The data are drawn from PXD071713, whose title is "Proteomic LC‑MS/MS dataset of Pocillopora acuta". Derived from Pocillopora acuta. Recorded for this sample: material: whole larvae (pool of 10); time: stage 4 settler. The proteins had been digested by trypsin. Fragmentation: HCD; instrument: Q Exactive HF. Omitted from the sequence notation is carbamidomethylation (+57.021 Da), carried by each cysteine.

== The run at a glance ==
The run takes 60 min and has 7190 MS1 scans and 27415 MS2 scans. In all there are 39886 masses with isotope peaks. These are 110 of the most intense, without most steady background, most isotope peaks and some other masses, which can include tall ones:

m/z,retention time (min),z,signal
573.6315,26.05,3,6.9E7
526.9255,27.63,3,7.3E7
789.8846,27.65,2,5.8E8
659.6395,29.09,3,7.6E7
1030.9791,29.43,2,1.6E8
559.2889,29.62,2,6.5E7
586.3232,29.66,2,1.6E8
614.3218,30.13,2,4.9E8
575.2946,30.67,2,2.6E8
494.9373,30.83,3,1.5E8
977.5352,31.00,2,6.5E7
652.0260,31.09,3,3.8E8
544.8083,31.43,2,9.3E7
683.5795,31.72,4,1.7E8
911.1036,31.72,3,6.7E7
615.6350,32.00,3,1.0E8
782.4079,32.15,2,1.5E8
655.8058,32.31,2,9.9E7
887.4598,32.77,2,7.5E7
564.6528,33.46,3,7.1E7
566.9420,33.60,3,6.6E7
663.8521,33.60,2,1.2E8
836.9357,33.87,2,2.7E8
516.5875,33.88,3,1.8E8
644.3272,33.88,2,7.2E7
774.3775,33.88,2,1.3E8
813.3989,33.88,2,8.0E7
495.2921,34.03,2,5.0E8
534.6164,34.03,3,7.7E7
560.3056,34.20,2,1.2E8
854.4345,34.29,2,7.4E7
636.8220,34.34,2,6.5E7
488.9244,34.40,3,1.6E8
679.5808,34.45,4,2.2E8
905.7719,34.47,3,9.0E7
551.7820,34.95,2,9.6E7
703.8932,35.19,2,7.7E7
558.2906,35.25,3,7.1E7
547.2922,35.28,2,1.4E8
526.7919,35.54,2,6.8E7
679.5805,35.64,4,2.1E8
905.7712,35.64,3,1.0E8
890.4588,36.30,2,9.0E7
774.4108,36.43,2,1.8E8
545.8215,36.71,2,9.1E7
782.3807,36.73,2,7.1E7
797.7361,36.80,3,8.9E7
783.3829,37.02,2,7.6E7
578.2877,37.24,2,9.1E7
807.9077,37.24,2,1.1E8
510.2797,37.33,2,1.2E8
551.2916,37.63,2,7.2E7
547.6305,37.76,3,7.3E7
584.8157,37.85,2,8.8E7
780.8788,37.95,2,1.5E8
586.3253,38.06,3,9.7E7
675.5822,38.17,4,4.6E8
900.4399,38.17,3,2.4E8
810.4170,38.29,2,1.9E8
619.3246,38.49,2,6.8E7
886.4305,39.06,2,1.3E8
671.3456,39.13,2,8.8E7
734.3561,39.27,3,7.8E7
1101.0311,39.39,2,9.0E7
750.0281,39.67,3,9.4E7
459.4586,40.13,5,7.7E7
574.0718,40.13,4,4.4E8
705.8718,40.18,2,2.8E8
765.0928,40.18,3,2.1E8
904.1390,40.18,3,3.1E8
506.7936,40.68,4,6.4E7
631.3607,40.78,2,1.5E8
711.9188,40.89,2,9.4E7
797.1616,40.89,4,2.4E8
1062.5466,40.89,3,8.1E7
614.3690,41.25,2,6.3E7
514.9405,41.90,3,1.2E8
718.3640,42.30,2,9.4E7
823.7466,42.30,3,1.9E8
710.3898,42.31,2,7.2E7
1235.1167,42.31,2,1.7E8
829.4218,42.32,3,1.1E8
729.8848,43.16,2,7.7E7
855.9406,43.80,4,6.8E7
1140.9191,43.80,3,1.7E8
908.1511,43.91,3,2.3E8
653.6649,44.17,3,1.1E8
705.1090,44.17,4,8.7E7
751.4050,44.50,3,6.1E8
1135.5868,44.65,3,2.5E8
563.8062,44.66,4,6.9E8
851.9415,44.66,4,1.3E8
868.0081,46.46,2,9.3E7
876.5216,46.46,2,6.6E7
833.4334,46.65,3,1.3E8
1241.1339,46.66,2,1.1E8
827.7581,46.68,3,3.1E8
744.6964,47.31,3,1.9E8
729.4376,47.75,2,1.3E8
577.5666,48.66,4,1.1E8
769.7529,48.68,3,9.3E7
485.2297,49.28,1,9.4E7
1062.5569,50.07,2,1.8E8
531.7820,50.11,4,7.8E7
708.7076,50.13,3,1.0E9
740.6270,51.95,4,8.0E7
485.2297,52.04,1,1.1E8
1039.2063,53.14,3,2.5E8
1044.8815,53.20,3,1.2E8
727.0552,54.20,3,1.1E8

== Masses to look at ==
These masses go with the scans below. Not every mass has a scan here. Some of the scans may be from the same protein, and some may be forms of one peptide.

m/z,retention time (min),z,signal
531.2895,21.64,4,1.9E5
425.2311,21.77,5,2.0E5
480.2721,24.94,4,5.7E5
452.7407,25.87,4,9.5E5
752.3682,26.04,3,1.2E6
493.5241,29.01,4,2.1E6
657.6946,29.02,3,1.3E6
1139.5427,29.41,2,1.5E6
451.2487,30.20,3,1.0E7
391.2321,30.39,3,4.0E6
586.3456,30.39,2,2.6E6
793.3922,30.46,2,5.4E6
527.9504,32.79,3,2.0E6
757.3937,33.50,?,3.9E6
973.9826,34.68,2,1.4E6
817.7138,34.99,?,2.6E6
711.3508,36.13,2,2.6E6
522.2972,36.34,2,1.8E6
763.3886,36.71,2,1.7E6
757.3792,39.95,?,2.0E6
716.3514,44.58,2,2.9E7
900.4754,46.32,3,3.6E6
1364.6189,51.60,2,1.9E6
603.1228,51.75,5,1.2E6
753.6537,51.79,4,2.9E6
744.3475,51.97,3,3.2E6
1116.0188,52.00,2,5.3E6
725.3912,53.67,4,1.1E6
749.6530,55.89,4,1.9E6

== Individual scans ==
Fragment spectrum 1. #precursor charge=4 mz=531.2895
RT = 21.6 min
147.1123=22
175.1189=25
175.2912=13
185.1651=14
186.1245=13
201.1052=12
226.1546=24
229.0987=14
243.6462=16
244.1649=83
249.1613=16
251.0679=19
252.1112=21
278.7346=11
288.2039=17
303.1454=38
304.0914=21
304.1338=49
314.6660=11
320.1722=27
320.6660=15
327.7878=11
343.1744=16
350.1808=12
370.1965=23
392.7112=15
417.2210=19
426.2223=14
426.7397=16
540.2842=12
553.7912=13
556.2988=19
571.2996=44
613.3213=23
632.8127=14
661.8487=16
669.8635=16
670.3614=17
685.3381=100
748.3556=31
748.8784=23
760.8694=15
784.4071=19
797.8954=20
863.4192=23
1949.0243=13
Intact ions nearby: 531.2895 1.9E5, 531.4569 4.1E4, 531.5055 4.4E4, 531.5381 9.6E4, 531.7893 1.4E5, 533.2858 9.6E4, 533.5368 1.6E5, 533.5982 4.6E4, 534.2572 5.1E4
Best candidate: YRPPGNVINHFQNNVKPK
Reliability: high, 99%
Runners-up: none
Identified fragments:
mz,ion
147.1123,y1
226.1546,y2-H2O
244.1649,y2
303.1454,b2-NH3
320.1722,b2
343.1744,b6^2+
392.7112,b7^2+
417.2210,b3
556.2988,y9^2+
571.2996,b5
613.3213,y10^2+
669.8635,y11^2+
670.3614,y11^2+ isotope
685.3381,b6
760.8694,b13-NH3^2+
784.4071,b7

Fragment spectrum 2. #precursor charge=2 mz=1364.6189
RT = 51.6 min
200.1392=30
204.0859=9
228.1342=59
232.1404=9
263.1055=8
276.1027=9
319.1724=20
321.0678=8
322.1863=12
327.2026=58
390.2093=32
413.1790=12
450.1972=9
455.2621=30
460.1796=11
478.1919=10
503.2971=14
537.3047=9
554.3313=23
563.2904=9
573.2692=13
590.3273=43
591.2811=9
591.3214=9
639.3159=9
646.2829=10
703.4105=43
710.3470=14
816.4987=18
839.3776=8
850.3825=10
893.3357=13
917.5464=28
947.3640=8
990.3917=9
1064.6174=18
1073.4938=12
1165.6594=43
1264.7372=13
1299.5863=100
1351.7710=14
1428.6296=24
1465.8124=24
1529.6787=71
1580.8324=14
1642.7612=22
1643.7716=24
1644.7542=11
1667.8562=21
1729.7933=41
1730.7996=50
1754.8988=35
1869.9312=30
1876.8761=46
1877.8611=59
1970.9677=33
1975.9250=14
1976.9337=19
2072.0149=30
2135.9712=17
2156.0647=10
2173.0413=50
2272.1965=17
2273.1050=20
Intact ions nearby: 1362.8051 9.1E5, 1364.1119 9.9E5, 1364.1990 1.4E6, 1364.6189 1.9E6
Best candidate: SGEGFLCVFSITEPESFEATSEFR at M+2
Reliability: high, 99%
Runners-up: none
Identified fragments:
mz,ion
322.1863,y2
450.1972,a5
460.1796,b5-H2O
478.1919,b5
573.2692,b6-H2O
591.2811,b6
639.3159,y5
710.3470,y6
839.3776,y7
850.3825,b8
1073.4938,y9
1299.5863,y11
1428.6296,y12
1529.6787,y13
1642.7612,y14
1643.7716,y14 isotope
1729.7933,y15
1730.7996,y15 isotope
1876.8761,y16
1975.9250,y17
1976.9337,y17 isotope
2135.9712,y18

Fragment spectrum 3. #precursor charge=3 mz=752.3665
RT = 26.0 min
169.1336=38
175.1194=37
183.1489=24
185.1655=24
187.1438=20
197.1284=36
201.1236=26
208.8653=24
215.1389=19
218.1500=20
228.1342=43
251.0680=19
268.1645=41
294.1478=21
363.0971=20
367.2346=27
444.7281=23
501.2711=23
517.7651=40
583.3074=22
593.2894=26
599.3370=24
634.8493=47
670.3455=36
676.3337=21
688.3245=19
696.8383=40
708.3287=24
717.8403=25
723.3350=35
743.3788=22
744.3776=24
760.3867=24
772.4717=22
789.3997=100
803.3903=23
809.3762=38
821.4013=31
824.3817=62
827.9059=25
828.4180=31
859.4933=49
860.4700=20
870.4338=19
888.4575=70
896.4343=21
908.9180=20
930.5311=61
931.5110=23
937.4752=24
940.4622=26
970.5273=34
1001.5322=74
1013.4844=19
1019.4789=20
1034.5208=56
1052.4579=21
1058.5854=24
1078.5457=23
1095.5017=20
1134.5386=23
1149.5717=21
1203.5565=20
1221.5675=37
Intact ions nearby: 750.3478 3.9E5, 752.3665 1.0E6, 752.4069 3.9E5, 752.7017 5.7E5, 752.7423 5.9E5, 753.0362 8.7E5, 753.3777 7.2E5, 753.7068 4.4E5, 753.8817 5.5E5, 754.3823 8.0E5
Best candidate: KLTLSASASCDSPLTSQDVM[Oxidation]K
Reliability: fairly high, 90%
Runners-up: none
Identified fragments:
mz,ion
294.1478,y2
517.7651,y9^2+
723.3350,y6
760.3867,y7-CH4SO
772.4717,b8
824.3817,y7
859.4933,b9
937.4752,y8
970.5273,y9-CH4SO
1034.5208,y9
1134.5386,b11
1203.5565,b12-H2O
1221.5675,b12

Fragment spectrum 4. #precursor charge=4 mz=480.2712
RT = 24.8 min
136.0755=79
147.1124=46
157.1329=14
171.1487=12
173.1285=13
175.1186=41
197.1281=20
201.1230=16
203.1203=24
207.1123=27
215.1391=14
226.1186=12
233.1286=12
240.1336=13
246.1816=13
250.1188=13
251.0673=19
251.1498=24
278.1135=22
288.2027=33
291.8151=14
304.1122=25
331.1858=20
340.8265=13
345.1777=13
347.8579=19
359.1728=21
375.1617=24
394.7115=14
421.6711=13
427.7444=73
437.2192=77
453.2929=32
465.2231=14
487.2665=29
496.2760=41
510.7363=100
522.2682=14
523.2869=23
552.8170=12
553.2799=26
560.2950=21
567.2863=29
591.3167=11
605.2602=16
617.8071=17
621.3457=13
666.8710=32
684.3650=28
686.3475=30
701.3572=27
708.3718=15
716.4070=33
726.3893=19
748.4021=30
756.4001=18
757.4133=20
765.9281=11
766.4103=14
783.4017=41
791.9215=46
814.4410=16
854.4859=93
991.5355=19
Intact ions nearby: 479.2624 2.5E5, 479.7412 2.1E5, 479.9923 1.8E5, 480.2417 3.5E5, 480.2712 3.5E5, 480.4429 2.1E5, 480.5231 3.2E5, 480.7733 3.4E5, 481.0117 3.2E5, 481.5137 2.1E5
Best candidate: KQMVVDILHPGRPNVSK
Reliability: high, 99%
Runners-up: none
Identified fragments:
mz,ion
147.1124,y1
240.1336,b2-NH3
331.1858,y9^3+
359.1728,internal QMV
427.7444,y8^2+
487.2665,b4
496.2760,y9^2+
552.8170,y10^2+
591.3167,b16^3+
621.3457,internal PGRPNV
666.8710,y12^2+
701.3572,b6
716.4070,y13^2+
757.4133,y14-NH3^2+
765.9281,y14^2+
814.4410,b7
854.4859,y8
991.5355,y9

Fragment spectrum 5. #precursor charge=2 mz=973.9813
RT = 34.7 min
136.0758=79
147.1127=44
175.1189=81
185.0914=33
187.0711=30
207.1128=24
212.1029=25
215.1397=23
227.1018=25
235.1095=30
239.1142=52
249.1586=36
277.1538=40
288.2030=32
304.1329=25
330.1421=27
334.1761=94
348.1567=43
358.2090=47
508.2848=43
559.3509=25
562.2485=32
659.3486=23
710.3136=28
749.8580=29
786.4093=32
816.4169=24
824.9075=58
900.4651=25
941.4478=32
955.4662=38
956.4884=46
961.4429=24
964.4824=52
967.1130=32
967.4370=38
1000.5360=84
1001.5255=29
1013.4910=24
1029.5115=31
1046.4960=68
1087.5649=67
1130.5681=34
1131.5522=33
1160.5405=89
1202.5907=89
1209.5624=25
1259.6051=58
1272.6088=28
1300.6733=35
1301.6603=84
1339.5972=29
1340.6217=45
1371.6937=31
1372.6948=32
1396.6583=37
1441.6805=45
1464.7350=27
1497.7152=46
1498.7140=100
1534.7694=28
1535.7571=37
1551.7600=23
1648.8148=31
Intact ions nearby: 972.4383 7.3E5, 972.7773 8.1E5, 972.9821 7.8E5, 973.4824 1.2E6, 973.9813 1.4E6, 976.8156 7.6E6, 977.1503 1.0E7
Best candidate: SFITTHVNPYYDSFVR at M+1
Reliability: high, 99%
Runners-up: none
Identified fragments:
mz,ion
136.0758,Imm-Y
175.1189,y1
207.1128,a2
235.1095,b2
334.1761,internal SFV
508.2848,y4
786.4093,b7
900.4651,b8
964.4824,precursor-H2O^2+
1046.4960,y8
1160.5405,y9
1259.6051,y10
1396.6583,y11
1497.7152,y12
1498.7140,y12 isotope

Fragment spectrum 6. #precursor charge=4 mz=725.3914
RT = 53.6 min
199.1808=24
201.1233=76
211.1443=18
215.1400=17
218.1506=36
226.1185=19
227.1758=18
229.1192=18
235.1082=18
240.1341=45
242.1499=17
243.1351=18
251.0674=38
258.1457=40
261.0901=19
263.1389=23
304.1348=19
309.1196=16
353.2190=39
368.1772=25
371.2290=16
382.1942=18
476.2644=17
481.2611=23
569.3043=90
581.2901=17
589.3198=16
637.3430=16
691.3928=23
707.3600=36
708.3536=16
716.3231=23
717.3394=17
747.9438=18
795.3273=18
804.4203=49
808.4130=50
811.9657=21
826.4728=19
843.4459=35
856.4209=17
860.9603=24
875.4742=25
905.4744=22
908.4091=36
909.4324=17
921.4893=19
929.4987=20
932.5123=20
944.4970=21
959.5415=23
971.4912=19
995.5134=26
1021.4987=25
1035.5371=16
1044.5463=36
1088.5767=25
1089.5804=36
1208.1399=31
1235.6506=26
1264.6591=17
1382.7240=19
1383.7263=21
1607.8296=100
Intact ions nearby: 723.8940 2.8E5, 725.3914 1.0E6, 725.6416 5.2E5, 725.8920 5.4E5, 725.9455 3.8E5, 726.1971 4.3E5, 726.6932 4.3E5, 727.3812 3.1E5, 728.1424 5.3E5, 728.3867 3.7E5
Best candidate: AVSIIGNGVVMHIPQFFEELKELEAK
Reliability: high, 99%
Runners-up: none
Identified fragments:
mz,ion
199.1808,internal II-CO
201.1233,y2-NH3
211.1443,internal IP
215.1400,internal EL-CO
218.1506,y2
226.1185,internal PQ
227.1758,internal II
240.1341,b3-H2O
243.1351,internal EL
258.1457,b3
353.2190,b4-H2O
368.1772,internal VMH
371.2290,b4
382.1942,internal MHI
476.2644,internal HIPQ
481.2611,internal VMHI
589.3198,y5
804.4203,y13^2+
843.4459,y22^3+
860.9603,y14^2+
929.4987,y15^2+
959.5415,y8
1035.5371,y17-H2O^2+
1044.5463,y17^2+
1088.5767,y9
1235.6506,y10
1264.6591,y22^2+
1382.7240,y11
1383.7263,y11 isotope
1607.8296,y13

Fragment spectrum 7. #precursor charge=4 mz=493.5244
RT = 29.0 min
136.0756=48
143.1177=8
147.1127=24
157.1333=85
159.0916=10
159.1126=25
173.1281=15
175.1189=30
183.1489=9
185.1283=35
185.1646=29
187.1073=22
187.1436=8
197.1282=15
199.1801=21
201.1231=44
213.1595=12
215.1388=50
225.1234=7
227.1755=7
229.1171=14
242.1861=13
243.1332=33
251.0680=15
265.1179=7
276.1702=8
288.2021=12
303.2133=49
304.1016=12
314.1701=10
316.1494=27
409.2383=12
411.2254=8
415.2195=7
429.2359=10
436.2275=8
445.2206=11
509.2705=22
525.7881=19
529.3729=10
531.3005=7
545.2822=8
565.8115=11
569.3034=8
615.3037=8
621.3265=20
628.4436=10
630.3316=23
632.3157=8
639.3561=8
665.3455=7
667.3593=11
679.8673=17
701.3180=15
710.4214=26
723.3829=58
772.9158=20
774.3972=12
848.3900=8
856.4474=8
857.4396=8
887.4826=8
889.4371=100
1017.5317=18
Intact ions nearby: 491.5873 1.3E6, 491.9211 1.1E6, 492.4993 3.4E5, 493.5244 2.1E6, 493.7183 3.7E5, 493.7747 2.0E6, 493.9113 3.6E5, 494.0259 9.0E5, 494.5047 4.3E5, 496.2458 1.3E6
Best candidate: ALELVSVEIKPSSEADKR
Reliability: high, 99%
Runners-up: none
Identified fragments:
mz,ion
157.1333,a2
159.1126,internal VS-CO
175.1189,y1
185.1283,b2
185.1646,internal LV-CO
187.1073,internal VS
201.1231,internal VE-CO
213.1595,internal LV
215.1388,internal LE-CO
225.1234,internal LE-H2O
229.1171,internal VE
242.1861,internal IK
243.1332,internal LE
303.2133,y2
314.1701,b3
316.1494,internal SVE
415.2195,internal VSVE
429.2359,internal ELVS
445.2206,y8^2+
509.2705,y9^2+
565.8115,y10^2+
621.3265,y11-H2O^2+
630.3316,y11^2+
679.8673,y12^2+
723.3829,y13^2+
772.9158,y14^2+
889.4371,y8
1017.5317,y9

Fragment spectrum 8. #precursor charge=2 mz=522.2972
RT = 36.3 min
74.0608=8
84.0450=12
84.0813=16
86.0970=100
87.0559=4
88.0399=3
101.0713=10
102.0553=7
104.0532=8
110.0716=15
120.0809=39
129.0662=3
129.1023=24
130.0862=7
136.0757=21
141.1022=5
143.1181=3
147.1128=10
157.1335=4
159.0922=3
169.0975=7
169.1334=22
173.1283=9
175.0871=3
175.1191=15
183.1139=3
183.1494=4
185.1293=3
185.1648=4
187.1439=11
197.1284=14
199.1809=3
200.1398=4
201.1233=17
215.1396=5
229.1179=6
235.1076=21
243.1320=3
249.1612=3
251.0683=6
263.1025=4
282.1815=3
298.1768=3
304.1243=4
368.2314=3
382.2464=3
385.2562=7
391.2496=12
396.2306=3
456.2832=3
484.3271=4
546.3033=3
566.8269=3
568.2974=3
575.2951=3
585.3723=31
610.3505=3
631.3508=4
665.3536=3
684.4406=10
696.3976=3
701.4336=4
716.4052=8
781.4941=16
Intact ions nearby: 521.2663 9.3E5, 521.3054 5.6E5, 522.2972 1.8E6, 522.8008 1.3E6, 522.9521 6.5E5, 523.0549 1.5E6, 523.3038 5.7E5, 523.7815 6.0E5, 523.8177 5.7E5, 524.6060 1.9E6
Best candidate: DFPVTVPLR
Reliability: high, 99%
Runners-up: none
Identified fragments:
mz,ion
74.0608,Imm-T
86.0970,Imm-L/I
88.0399,a1
120.0809,Imm-F
169.1334,internal PV-CO
173.1283,internal VT-CO
175.1191,y1
183.1139,internal VT-H2O
197.1284,internal PV
201.1233,internal VT
235.1076,a2
263.1025,b2
298.1768,internal PVT
368.2314,y3-NH3
382.2464,y7-H2O^2+
385.2562,y3
391.2496,y7^2+
484.3271,y4
585.3723,y5
684.4406,y6
781.4941,y7

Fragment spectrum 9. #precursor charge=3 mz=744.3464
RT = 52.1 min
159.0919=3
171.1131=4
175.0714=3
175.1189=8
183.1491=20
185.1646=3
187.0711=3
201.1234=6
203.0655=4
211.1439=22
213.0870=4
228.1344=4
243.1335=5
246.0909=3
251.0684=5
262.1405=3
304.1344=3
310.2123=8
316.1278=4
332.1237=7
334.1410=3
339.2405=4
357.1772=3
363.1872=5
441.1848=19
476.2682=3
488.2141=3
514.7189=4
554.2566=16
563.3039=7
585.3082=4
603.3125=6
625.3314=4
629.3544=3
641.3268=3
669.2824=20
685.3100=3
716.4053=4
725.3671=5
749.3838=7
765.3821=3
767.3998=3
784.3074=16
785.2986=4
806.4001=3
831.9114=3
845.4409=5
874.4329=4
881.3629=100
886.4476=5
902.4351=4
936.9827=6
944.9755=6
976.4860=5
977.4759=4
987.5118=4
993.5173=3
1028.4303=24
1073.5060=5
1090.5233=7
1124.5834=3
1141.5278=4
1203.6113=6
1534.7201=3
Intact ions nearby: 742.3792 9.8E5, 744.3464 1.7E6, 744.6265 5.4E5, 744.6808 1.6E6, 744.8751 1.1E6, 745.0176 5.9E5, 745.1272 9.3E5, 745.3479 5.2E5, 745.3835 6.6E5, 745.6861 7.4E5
Best candidate: GLGEFVLEMNIFPDDSYER
Reliability: high, 99%
Runners-up: none
Identified fragments:
mz,ion
171.1131,b2
175.0714,internal DS-CO
175.1189,y1
187.0711,internal GE
203.0655,internal DS
213.0870,internal PD
228.1344,b3
243.1335,internal LE
246.0909,internal MN
316.1278,internal GEF-H2O
334.1410,internal GEF
357.1772,b4
441.1848,y7^2+
488.2141,internal LEMN
514.7189,y8^2+
554.2566,y4
585.3082,b6-H2O
603.3125,b6
669.2824,y5
784.3074,y6
845.4409,b8
881.3629,y7
976.4860,b9
1028.4303,y8
1073.5060,b10-NH3
1090.5233,b10
1203.6113,b11

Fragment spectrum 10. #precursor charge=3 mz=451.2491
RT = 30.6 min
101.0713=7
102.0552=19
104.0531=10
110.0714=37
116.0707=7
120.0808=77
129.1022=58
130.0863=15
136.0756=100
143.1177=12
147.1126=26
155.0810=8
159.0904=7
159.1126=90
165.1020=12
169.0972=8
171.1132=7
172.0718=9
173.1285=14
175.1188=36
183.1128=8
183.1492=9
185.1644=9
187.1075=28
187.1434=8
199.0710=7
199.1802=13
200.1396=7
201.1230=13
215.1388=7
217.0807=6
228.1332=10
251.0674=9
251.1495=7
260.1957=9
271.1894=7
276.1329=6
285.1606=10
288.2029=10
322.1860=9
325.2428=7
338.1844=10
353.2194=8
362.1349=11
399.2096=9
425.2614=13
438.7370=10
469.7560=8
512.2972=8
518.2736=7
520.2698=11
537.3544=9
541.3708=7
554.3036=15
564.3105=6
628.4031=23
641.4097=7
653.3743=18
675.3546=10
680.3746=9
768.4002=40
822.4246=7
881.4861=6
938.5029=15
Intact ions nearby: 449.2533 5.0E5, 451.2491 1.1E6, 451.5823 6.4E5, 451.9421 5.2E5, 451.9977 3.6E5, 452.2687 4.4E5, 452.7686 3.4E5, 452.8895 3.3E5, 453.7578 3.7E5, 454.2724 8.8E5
Best candidate: SVLNGLDVEHIR
Reliability: high, 99%
Runners-up: none
Identified fragments:
mz,ion
102.0552,Imm-E
110.0714,Imm-H
159.1126,a2
169.0972,b2-H2O
175.1188,y1
187.1075,b2
288.2029,y2
425.2614,y3
469.7560,y8^2+
554.3036,y4
653.3743,y5
768.4002,y6
881.4861,y7
938.5029,y8

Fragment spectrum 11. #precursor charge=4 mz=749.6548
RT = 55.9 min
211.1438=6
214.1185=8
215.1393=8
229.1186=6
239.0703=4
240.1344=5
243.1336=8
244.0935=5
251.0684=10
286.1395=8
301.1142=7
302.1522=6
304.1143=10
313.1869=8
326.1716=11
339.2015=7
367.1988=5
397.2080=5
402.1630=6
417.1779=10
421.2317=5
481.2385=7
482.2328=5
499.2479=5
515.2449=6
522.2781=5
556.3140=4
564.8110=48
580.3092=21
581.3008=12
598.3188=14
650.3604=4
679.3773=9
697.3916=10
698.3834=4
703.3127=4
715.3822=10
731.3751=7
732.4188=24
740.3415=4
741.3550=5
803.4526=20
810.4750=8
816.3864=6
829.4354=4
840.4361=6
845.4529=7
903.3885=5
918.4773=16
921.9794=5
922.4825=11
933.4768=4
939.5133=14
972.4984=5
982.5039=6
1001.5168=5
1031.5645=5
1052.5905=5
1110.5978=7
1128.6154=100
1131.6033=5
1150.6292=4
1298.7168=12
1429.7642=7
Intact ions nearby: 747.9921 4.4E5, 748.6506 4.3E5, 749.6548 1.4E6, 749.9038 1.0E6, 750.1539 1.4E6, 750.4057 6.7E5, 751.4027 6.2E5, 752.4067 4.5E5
Best candidate: EGVVNVVLELTGQDIMGIPLDAPLTHHK
Reliability: high, 99%
Runners-up: none
Identified fragments:
mz,ion
211.1438,internal IP
214.1185,internal VN
215.1393,internal LT
229.1186,internal DI
243.1336,internal LE
244.0935,internal QD
286.1395,b3
301.1142,internal GQD
302.1522,internal IMG
313.1869,internal VVN
326.1716,internal PLD
367.1988,b4-H2O
397.2080,internal PLDA
402.1630,internal TGQD
417.1779,internal DIMG
421.2317,y3
481.2385,b5-H2O
499.2479,b5
522.2781,y4
564.8110,y10^2+
580.3092,b6-H2O
581.3008,b6-NH3
598.3188,b6
679.3773,b7-H2O
697.3916,b7
715.3822,y13^2+
732.4188,y6
803.4526,y7
810.4750,b8
829.4354,y15^2+
918.4773,y8
921.9794,y17^2+
922.4825,b9-NH3
939.5133,b9
972.4984,y18^2+
1031.5645,y9
1052.5905,b10
1110.5978,y10-H2O
1128.6154,y10
1298.7168,y12
1429.7642,y13

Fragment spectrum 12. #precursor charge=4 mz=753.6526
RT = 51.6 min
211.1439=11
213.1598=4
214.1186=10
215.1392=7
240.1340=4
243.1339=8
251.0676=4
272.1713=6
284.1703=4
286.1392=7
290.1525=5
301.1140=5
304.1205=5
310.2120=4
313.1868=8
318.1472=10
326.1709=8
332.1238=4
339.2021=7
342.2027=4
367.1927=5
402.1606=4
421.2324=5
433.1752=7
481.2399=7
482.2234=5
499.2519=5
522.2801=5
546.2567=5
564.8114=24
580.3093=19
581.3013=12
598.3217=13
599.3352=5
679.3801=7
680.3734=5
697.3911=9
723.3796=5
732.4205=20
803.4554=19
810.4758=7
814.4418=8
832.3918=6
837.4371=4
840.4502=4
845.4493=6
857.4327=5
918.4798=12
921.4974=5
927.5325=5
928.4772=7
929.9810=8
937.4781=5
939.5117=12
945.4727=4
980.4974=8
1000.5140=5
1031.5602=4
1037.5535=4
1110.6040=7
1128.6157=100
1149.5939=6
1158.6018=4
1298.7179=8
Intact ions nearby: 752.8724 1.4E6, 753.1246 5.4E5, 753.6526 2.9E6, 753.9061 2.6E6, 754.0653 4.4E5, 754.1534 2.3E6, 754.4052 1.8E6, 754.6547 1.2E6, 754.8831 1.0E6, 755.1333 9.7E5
Compared with scan 11, this peptide measures about 15.99 Da heavier. The peaks in common include scan 11's y4, y6, y7, y8, y9, y10, y10^2+ and y12. Shifted by that mass, divided by the ion's charge: that scan's y13^2+ to 723.3796, y15^2+ to 837.4371, y17^2+ to 929.9810, y18^2+ to 980.4974.
Best candidate: EGVVNVVLELTGQDIM[Oxidation]GIPLDAPLTHHK
Reliability: high, 99%
Runners-up: none
Identified fragments:
mz,ion
211.1439,internal IP
213.1598,internal VL
214.1186,internal VN
215.1392,internal LT
243.1339,internal LE
284.1703,y2
286.1392,b3
301.1140,internal GQD
313.1868,internal VVN
318.1472,internal IM[Oxidation]G
326.1709,internal PLD
342.2027,internal VLE
367.1927,b4-H2O
402.1606,internal TGQD
421.2324,y3
433.1752,internal DIM[Oxidation]G
481.2399,b5-H2O
482.2234,b5-NH3
499.2519,b5
522.2801,y4
564.8114,y10^2+
580.3093,b6-H2O
581.3013,b6-NH3
598.3217,b6
679.3801,b7-H2O
680.3734,b7-NH3
697.3911,b7
723.3796,y13^2+
732.4205,y6
803.4554,y7
810.4758,b8
837.4371,y15^2+
918.4798,y8
921.4974,b9-H2O
929.9810,y17^2+
939.5117,b9
980.4974,y18^2+
1031.5602,y9
1110.6040,y10-H2O
1128.6157,y10
1149.5939,y21-NH3^2+
1298.7179,y12

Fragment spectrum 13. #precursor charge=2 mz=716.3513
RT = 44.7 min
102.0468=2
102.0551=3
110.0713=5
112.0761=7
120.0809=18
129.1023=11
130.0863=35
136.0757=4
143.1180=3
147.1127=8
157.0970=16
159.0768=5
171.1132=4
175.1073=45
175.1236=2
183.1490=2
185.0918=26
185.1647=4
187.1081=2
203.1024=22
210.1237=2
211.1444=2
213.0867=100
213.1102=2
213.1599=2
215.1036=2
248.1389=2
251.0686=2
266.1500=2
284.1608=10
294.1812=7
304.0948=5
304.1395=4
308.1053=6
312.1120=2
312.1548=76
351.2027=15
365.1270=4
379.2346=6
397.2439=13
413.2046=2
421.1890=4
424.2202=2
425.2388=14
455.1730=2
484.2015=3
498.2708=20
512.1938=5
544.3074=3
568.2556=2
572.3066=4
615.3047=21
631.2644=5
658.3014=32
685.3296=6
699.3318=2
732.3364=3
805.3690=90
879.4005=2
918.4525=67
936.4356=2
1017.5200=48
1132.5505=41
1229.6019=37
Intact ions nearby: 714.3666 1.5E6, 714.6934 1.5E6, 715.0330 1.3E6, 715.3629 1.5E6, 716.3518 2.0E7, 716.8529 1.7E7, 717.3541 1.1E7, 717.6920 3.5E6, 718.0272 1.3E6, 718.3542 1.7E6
Best candidate: TTPDVIFCFGFK
Reliability: high, 99%
Runners-up: none
Identified fragments:
mz,ion
120.0809,Imm-F
129.1023,y1-H2O
130.0863,y1-NH3
147.1127,y1
175.1073,a2
185.0918,b2-H2O
185.1647,internal VI-CO
187.1081,internal DV-CO
203.1024,b2
213.0867,internal PD
213.1599,internal VI
215.1036,internal DV
294.1812,y2
308.1053,internal FC
312.1548,internal PDV
351.2027,y3
365.1270,internal CFG
413.2046,internal TPDV
421.1890,internal IFC
425.2388,internal PDVI
455.1730,internal FCF
498.2708,y4
512.1938,internal FCFG
568.2556,internal IFCF
572.3066,internal PDVIF
615.3047,y10^2+
658.3014,y5
732.3364,internal PDVIFC
805.3690,y6
918.4525,y7
1017.5200,y8
1132.5505,y9
1229.6019,y10

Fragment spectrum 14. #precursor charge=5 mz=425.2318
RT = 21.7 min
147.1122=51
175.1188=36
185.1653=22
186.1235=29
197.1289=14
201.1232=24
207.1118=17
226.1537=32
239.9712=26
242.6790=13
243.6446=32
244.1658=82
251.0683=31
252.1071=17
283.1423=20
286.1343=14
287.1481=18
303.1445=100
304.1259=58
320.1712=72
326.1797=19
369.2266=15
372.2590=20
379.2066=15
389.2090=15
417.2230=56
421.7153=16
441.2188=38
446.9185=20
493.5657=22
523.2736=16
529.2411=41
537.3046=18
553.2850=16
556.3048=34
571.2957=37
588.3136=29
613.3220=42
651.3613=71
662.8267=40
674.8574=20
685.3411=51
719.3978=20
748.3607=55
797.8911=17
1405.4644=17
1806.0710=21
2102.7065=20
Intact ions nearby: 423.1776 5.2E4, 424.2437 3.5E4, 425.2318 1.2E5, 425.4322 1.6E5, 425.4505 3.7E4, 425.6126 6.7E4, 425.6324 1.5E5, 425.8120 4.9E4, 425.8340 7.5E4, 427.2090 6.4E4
The same neutral mass as scan 1, in a different charge state and at about the same time. The peaks in common include that scan's b2, b3, b5, b6, y1, y2, y9^2+ and y10^2+.
Best candidate: YRPPGNVINHFQNNVKPK
Reliability: high, 99%
Runners-up: none
Identified fragments:
mz,ion
147.1122,y1
226.1537,y2-H2O
244.1658,y2
303.1445,b2-NH3
320.1712,b2
372.2590,y3
417.2230,b3
446.9185,y11^3+
553.2850,b5-H2O
556.3048,y9^2+
571.2957,b5
613.3220,y10^2+
685.3411,b6
719.3978,y12^2+

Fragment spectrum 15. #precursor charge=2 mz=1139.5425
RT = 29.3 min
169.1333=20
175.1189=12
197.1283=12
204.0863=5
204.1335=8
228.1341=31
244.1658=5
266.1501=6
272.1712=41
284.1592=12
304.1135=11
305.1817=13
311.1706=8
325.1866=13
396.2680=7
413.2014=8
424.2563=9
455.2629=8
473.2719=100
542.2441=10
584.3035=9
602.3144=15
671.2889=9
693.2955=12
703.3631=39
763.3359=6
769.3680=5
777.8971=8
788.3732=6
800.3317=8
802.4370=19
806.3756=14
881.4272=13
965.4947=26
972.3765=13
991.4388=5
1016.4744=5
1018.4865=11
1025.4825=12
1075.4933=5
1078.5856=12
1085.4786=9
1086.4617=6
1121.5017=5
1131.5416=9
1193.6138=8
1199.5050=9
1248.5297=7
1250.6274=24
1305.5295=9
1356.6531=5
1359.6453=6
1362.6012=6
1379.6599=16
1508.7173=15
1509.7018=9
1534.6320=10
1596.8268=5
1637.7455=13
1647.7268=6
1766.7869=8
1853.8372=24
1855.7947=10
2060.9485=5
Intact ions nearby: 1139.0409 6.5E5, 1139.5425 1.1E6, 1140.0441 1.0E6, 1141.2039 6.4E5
Best candidate: INPVSEEEEGDIYVTEPATGK at M+1
Reliability: high, 99%
Runners-up: none
Identified fragments:
mz,ion
169.1333,internal PV-CO
197.1283,internal PV
204.1335,y2
228.1341,b2
266.1501,internal PVS-H2O
284.1592,internal PVS
305.1817,y3
311.1706,internal NPV
325.1866,b3
413.2014,internal PVSE
424.2563,b4
455.2629,y5-H2O
473.2719,y5
542.2441,internal PVSEE
584.3035,y6-H2O
602.3144,y6
671.2889,internal PVSEEE
703.3631,y7
769.3680,b7
802.4370,y8
965.4947,y9
1016.4744,y19-H2O^2+
1025.4825,y19^2+
1078.5856,y10
1193.6138,y11
1199.5050,b11
1250.6274,y12
1379.6599,y13
1508.7173,y14
1637.7455,y15
1766.7869,y16
1853.8372,y17

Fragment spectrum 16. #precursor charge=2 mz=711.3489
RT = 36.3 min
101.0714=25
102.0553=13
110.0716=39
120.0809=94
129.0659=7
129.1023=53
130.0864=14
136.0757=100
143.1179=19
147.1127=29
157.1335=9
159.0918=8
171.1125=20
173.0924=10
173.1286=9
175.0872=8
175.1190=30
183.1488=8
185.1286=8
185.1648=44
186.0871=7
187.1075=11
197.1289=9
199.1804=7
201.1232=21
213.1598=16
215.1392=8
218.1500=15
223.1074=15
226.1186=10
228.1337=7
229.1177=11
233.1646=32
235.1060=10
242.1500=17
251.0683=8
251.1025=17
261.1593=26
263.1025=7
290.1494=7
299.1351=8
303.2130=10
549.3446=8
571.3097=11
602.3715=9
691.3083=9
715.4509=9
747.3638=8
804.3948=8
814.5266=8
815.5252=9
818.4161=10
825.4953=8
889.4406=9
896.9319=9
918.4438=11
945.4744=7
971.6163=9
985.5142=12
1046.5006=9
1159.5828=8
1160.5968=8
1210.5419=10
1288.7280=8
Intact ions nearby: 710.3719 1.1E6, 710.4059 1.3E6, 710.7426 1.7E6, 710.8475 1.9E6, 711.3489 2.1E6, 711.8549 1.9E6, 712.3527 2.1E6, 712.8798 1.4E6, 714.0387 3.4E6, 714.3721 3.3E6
Best candidate: YSGQCLYAFIAK at M+1
Reliability: high, 98%
Runners-up: none
Identified fragments:
mz,ion
101.0714,Imm-Q
120.0809,Imm-F
129.1023,y1-H2O
130.0864,y1-NH3
136.0757,Imm-Y
147.1127,y1
201.1232,y2-NH3
218.1500,y2
223.1074,a2
251.1025,b2
549.3446,y5
825.4953,y7
985.5142,y8

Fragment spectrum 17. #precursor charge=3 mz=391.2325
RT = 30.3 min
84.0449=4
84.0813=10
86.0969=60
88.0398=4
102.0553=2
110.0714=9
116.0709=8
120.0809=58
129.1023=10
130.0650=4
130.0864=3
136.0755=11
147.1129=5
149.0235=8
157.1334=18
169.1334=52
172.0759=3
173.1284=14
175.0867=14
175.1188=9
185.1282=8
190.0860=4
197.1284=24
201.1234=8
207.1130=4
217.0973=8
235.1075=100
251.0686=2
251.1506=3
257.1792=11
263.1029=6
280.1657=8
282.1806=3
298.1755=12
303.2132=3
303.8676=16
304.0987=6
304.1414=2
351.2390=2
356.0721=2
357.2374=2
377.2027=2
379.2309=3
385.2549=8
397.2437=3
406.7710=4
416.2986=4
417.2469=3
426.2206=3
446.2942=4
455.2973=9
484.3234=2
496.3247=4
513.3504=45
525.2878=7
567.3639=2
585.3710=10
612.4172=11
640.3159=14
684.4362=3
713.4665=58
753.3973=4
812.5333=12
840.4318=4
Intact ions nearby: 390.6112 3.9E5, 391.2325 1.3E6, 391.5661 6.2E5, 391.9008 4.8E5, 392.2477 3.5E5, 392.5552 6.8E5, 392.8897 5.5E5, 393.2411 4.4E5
Against scan 8, the neutral mass is about 128.10 Da heavier. Shared peaks include that scan's b2. Moved by the same mass: that scan's y1 to 303.2132 (y2 here), y3 to 513.3504 (y4 here), y4 to 612.4172 (y5 here), y5 to 713.4665 (y6 here), y6 to 812.5333 (y7 here).
Best candidate: DFPVTVPLRK
Reliability: high, 99%
Runners-up: none
Identified fragments:
mz,ion
84.0813,Imm-K-NH3
86.0969,Imm-L/I
88.0398,a1
120.0809,Imm-F
129.1023,y1-H2O
130.0864,y1-NH3
147.1129,y1
169.1334,internal PV-CO
173.1284,internal VT-CO
197.1284,internal PV
201.1234,internal VT
235.1075,a2
257.1792,y4^2+
263.1029,b2
280.1657,internal PVT-H2O
298.1755,internal PVT
303.2132,y2
303.8676,y8^3+
357.2374,y6^2+
397.2437,internal PVTV
406.7710,y7^2+
416.2986,y3
446.2942,y8-H2O^2+
455.2973,y8^2+
496.3247,y4-NH3
513.3504,y4
612.4172,y5
713.4665,y6
812.5333,y7

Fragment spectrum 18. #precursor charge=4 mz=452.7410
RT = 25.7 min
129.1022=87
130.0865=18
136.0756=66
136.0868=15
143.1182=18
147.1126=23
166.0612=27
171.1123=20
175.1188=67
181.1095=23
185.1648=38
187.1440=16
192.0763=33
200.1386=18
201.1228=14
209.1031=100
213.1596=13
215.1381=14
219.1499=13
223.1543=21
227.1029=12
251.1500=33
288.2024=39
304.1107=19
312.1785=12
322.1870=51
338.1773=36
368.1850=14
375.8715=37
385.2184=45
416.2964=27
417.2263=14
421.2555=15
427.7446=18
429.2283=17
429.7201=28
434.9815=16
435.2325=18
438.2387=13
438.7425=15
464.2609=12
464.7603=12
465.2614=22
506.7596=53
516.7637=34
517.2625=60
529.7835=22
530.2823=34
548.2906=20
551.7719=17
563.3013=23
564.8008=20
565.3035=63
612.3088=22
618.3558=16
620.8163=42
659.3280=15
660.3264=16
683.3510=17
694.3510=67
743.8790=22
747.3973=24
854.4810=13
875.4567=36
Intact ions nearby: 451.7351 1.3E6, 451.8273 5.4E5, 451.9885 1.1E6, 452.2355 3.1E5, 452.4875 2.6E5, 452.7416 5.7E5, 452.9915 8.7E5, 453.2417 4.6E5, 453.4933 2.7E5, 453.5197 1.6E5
Best candidate: AHIVFDLHQESDKLR
Reliability: high, 99%
Runners-up: none
Identified fragments:
mz,ion
175.1188,y1
181.1095,a2
185.1648,internal IV-CO
200.1386,y3-NH3^2+
209.1031,b2
213.1596,internal IV
223.1543,internal HI-CO
251.1500,internal HI
288.2024,y2
322.1870,b3
338.1773,y8^3+
375.8715,y9^3+
416.2964,y3
421.2555,b4
429.2283,y7-H2O^2+
429.7201,y7-NH3^2+
434.9815,y14^4+
435.2325,y14^4+ isotope
506.7596,y8^2+
563.3013,y9^2+
612.3088,y10-NH3^2+
618.3558,y5
620.8163,y10^2+
683.3510,b6
694.3510,y11^2+
743.8790,y12^2+
747.3973,y6
875.4567,y7

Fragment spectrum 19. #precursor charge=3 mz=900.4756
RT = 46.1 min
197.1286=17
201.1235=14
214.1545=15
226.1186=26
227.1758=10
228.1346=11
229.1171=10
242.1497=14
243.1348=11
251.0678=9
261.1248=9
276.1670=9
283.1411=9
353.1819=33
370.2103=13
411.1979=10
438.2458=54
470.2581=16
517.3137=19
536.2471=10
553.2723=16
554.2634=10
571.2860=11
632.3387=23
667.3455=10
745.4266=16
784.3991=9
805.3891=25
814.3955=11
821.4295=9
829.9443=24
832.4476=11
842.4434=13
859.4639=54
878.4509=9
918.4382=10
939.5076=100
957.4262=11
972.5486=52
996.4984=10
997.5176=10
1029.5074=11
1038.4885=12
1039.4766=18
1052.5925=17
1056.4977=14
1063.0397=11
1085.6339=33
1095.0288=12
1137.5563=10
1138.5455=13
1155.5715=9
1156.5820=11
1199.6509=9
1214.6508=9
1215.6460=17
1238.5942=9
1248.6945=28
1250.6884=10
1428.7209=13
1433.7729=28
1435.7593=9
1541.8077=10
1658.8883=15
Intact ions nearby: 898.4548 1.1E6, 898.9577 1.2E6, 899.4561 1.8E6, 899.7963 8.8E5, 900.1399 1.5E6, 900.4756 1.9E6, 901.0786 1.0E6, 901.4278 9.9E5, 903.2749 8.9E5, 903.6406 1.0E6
Best candidate: GNQATVLLENPQGQYLLNLDQLTR at M+1
Reliability: medium, 80%
Runners-up: GNQATVLLEN[Deamidated]PQGQYLLNLDQLTR, very low, 10%
Identified fragments under the best match:
mz,ion
276.1670,y2
283.1411,internal PQG
411.1979,internal PQGQ
470.2581,internal LLEN
517.3137,y4
553.2723,b6-H2O
554.2634,b6-NH3
571.2860,b6
632.3387,y5
667.3455,b7-NH3
745.4266,y6
821.4295,y14-NH3^2+
829.9443,y14^2+
842.4434,y7-NH3
859.4639,y7
878.4509,y15-NH3^2+
972.5486,y8
1085.6339,y9
1248.6945,y10
1433.7729,y12
1658.8883,y14

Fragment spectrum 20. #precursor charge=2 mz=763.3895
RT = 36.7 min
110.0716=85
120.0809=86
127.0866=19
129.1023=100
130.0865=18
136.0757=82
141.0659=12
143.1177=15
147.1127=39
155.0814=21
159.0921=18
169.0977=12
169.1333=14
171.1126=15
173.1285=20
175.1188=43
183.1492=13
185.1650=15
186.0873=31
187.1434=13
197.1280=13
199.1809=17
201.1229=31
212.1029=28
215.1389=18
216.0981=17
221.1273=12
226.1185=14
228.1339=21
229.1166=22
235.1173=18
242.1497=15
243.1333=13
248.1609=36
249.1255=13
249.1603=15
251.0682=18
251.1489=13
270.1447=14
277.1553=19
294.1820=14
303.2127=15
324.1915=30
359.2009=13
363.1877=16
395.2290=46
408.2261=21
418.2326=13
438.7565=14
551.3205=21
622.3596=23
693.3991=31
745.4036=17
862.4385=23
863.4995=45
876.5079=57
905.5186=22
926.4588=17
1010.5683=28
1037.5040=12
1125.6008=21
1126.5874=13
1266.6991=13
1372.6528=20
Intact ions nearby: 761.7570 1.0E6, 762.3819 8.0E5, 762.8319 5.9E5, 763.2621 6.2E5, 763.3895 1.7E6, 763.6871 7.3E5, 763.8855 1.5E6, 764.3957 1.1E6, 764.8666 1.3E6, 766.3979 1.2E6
Best candidate: ANNTDFGLAAGVFTK
Reliability: fairly high, 90%
Runners-up: none
Identified fragments:
mz,ion
120.0809,Imm-F
129.1023,y1-H2O
130.0865,y1-NH3
147.1127,y1
186.0873,b2
228.1339,internal AGV
242.1497,internal GLA
248.1609,y2
395.2290,y3
551.3205,y5
622.3596,y6
693.3991,y7
863.4995,y9
1010.5683,y10
1125.6008,y11

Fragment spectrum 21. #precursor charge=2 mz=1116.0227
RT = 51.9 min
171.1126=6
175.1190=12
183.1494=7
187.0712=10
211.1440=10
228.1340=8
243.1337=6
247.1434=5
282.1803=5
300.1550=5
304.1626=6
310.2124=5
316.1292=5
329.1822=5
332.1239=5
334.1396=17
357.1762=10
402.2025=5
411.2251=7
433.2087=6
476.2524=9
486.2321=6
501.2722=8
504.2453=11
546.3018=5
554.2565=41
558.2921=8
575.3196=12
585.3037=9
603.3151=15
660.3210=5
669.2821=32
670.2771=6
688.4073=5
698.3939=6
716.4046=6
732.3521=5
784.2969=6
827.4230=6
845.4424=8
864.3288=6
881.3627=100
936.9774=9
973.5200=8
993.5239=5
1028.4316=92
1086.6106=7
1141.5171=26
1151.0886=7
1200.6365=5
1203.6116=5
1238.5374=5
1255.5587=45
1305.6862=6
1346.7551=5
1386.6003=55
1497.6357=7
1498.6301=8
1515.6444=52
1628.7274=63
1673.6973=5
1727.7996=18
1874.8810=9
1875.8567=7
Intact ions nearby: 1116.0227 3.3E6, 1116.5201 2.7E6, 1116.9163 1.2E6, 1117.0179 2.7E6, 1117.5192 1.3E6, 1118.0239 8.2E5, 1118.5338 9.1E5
The same neutral mass as scan 9, at another charge and at about the same time. The peaks in common include that scan's b6, b8, b11, y1, y4, y5, y7 and y8.
Best candidate: GLGEFVLEMNIFPDDSYER
Reliability: high, 99%
Runners-up: none
Identified fragments:
mz,ion
171.1126,b2
175.1190,y1
187.0712,internal GE
228.1340,b3
243.1337,internal LE
247.1434,internal FV
300.1550,internal LGE
304.1626,y2
316.1292,internal GEF-H2O
329.1822,a4
334.1396,internal GEF
357.1762,b4
433.2087,internal GEFV
476.2524,a5
486.2321,b5-H2O
504.2453,b5
554.2565,y4
575.3196,a6
585.3037,b6-H2O
603.3151,b6
669.2821,y5
688.4073,a7
698.3939,b7-H2O
716.4046,b7
827.4230,b8-H2O
845.4424,b8
864.3288,y7-NH3
881.3627,y7
1028.4316,y8
1141.5171,y9
1203.6116,b11
1238.5374,y10-NH3
1255.5587,y10
1386.6003,y11
1497.6357,y12-H2O
1498.6301,y12-NH3
1515.6444,y12
1628.7274,y13
1727.7996,y14
1874.8810,y15

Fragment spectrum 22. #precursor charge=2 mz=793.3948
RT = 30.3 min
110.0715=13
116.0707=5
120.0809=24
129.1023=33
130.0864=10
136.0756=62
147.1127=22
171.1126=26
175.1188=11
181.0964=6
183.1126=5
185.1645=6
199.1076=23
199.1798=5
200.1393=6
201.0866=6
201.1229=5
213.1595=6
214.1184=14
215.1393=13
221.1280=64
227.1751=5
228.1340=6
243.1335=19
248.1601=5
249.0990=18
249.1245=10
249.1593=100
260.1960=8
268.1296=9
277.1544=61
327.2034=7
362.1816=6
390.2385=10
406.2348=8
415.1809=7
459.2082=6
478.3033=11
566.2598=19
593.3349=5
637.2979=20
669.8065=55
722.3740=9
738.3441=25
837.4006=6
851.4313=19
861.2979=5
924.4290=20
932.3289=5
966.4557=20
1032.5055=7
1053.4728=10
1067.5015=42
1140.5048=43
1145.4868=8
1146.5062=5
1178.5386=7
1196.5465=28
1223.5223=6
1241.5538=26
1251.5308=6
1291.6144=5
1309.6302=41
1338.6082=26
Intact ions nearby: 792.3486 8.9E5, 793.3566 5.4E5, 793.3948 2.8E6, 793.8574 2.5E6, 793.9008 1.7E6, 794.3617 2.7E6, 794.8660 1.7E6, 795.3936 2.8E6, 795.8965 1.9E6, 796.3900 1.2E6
Best candidate: YILETDLTACGTTK
Reliability: high, 99%
Runners-up: none
Identified fragments:
mz,ion
129.1023,y1-H2O
130.0864,y1-NH3
136.0756,Imm-Y
147.1127,y1
199.1798,internal IL-CO
215.1393,internal LT
227.1751,internal IL
243.1335,internal LE
248.1601,y2
249.1593,a2
277.1544,b2
390.2385,b3
459.2082,internal LETD
566.2598,y5
637.2979,y6
738.3441,y7
851.4313,y8
966.4557,y9
1067.5015,y10
1178.5386,y11-H2O
1196.5465,y11
1291.6144,y12-H2O
1309.6302,y12
Probably co-isolated: TFPTSESDEDAFIK (2+, m/z 793.86): b2 249.1245, y2 260.1960, y4 478.3033, y6 722.3740, y7 837.4006, y8 924.4290, y9 1053.4728, y10 1140.5048, y11 1241.5538, y12 1338.6082

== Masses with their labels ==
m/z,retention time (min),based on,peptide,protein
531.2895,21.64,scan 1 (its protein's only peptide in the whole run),YRPPGNVINHFQNNVKPK,SCP domain-containing protein (A0A3M6UW74) (rests on one peptide)
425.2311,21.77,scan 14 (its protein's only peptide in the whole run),YRPPGNVINHFQNNVKPK,SCP domain-containing protein (A0A3M6UW74) (rests on one peptide)
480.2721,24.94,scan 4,KQMVVDILHPGRPNVSK,40S ribosomal protein S24 (A0A3M6UFV7)
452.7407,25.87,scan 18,AHIVFDLHQESDKLR,Adenylosuccinate synthetase (A0A3M6TW15)
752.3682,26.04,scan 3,KLTLSASASCDSPLTSQDVM[Oxidation]K,leucine--tRNA ligase (A0AAU9W3B4)
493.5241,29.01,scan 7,ALELVSVEIKPSSEADKR,leucine--tRNA ligase (A0AAU9W3B4)
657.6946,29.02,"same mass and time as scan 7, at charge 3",ALELVSVEIKPSSEADKR,leucine--tRNA ligase (A0AAU9W3B4)
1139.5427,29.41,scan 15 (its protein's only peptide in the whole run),INPVSEEEEGDIYVTEPATGK at M+1,Aldehyde dehydrogenase domain-containing protein (A0A3M6UUU3) (rests on one peptide)
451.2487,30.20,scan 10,SVLNGLDVEHIR,ZP domain-containing protein (A0A3M6UFF7)
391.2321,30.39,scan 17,DFPVTVPLRK,ZP domain-containing protein (A0A3M6UFF7)
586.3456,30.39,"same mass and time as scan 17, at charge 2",DFPVTVPLRK,ZP domain-containing protein (A0A3M6UFF7)
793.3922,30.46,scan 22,YILETDLTACGTTK,ZP domain-containing protein (A0A3M6UFF7)
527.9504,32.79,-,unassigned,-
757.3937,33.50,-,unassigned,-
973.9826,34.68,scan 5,SFITTHVNPYYDSFVR at M+1,leucine--tRNA ligase (A0AAU9W3B4)
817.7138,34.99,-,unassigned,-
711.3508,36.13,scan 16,YSGQCLYAFIAK at M+1,leucine--tRNA ligase (A0AAU9W3B4)
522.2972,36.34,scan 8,DFPVTVPLR,ZP domain-containing protein (A0A3M6UFF7)
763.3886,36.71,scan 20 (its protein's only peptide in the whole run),ANNTDFGLAAGVFTK,Aldehyde dehydrogenase domain-containing protein (A0A3M6UUU3) (rests on one peptide)
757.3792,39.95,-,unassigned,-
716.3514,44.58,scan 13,TTPDVIFCFGFK,40S ribosomal protein S24 (A0A3M6UFV7)
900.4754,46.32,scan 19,GNQATVLLENPQGQYLLNLDQLTR at M+1 (uncertain),leucine--tRNA ligase (A0AAU9W3B4)
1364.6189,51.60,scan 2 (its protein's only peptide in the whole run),SGEGFLCVFSITEPESFEATSEFR at M+2,small monomeric GTPase (A0A3M6TLP2) (rests on one peptide)
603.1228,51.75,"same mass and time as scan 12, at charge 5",EGVVNVVLELTGQDIM[Oxidation]GIPLDAPLTHHK,leucine--tRNA ligase (A0AAU9W3B4)
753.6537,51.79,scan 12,EGVVNVVLELTGQDIM[Oxidation]GIPLDAPLTHHK,leucine--tRNA ligase (A0AAU9W3B4)
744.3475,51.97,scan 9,GLGEFVLEMNIFPDDSYER,ZP domain-containing protein (A0A3M6UFF7)
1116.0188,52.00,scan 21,GLGEFVLEMNIFPDDSYER,ZP domain-containing protein (A0A3M6UFF7)
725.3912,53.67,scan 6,AVSIIGNGVVMHIPQFFEELKELEAK,Adenylosuccinate synthetase (A0A3M6TW15)
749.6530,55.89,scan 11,EGVVNVVLELTGQDIMGIPLDAPLTHHK,leucine--tRNA ligase (A0AAU9W3B4)

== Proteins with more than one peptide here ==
- Scans 3, 5, 7, 11, 12, 16 and 19: 6 peptides of leucine--tRNA ligase (PMEA_00033677, A0AAU9W3B4, Pocillopora meandrina). These scans cover residues 135-150, 275-302, 961-978, 1435-1458 and 1470-1502 of its 1503 residues.
- Scans 4 and 13: 2 peptides of 40S ribosomal protein S24 (pdam_00007948, A0A3M6UFV7, Pocillopora damicornis). These scans cover residues 22-38 and 51-62 of its 132 residues.
- Scans 6 and 18: 2 peptides of Adenylosuccinate synthetase (pdam_00013105, A0A3M6TW15, Pocillopora damicornis). These scans cover residues 83-108 and 123-137 of its 441 residues.
- Scans 8, 9, 10, 17, 21 and 22: 5 peptides of ZP domain-containing protein (pdam_00019563, A0A3M6UFF7, Pocillopora damicornis). These scans cover residues 91-102, 119-132, 194-212 and 218-227 of its 424 residues.
- Scans 15 and 20: 2 peptides of Aldehyde dehydrogenase domain-containing protein (pdam_00007016, A0A3M6UUU3, Pocillopora damicornis). These scans cover residues 44-64 and 438-452 of its 520 residues.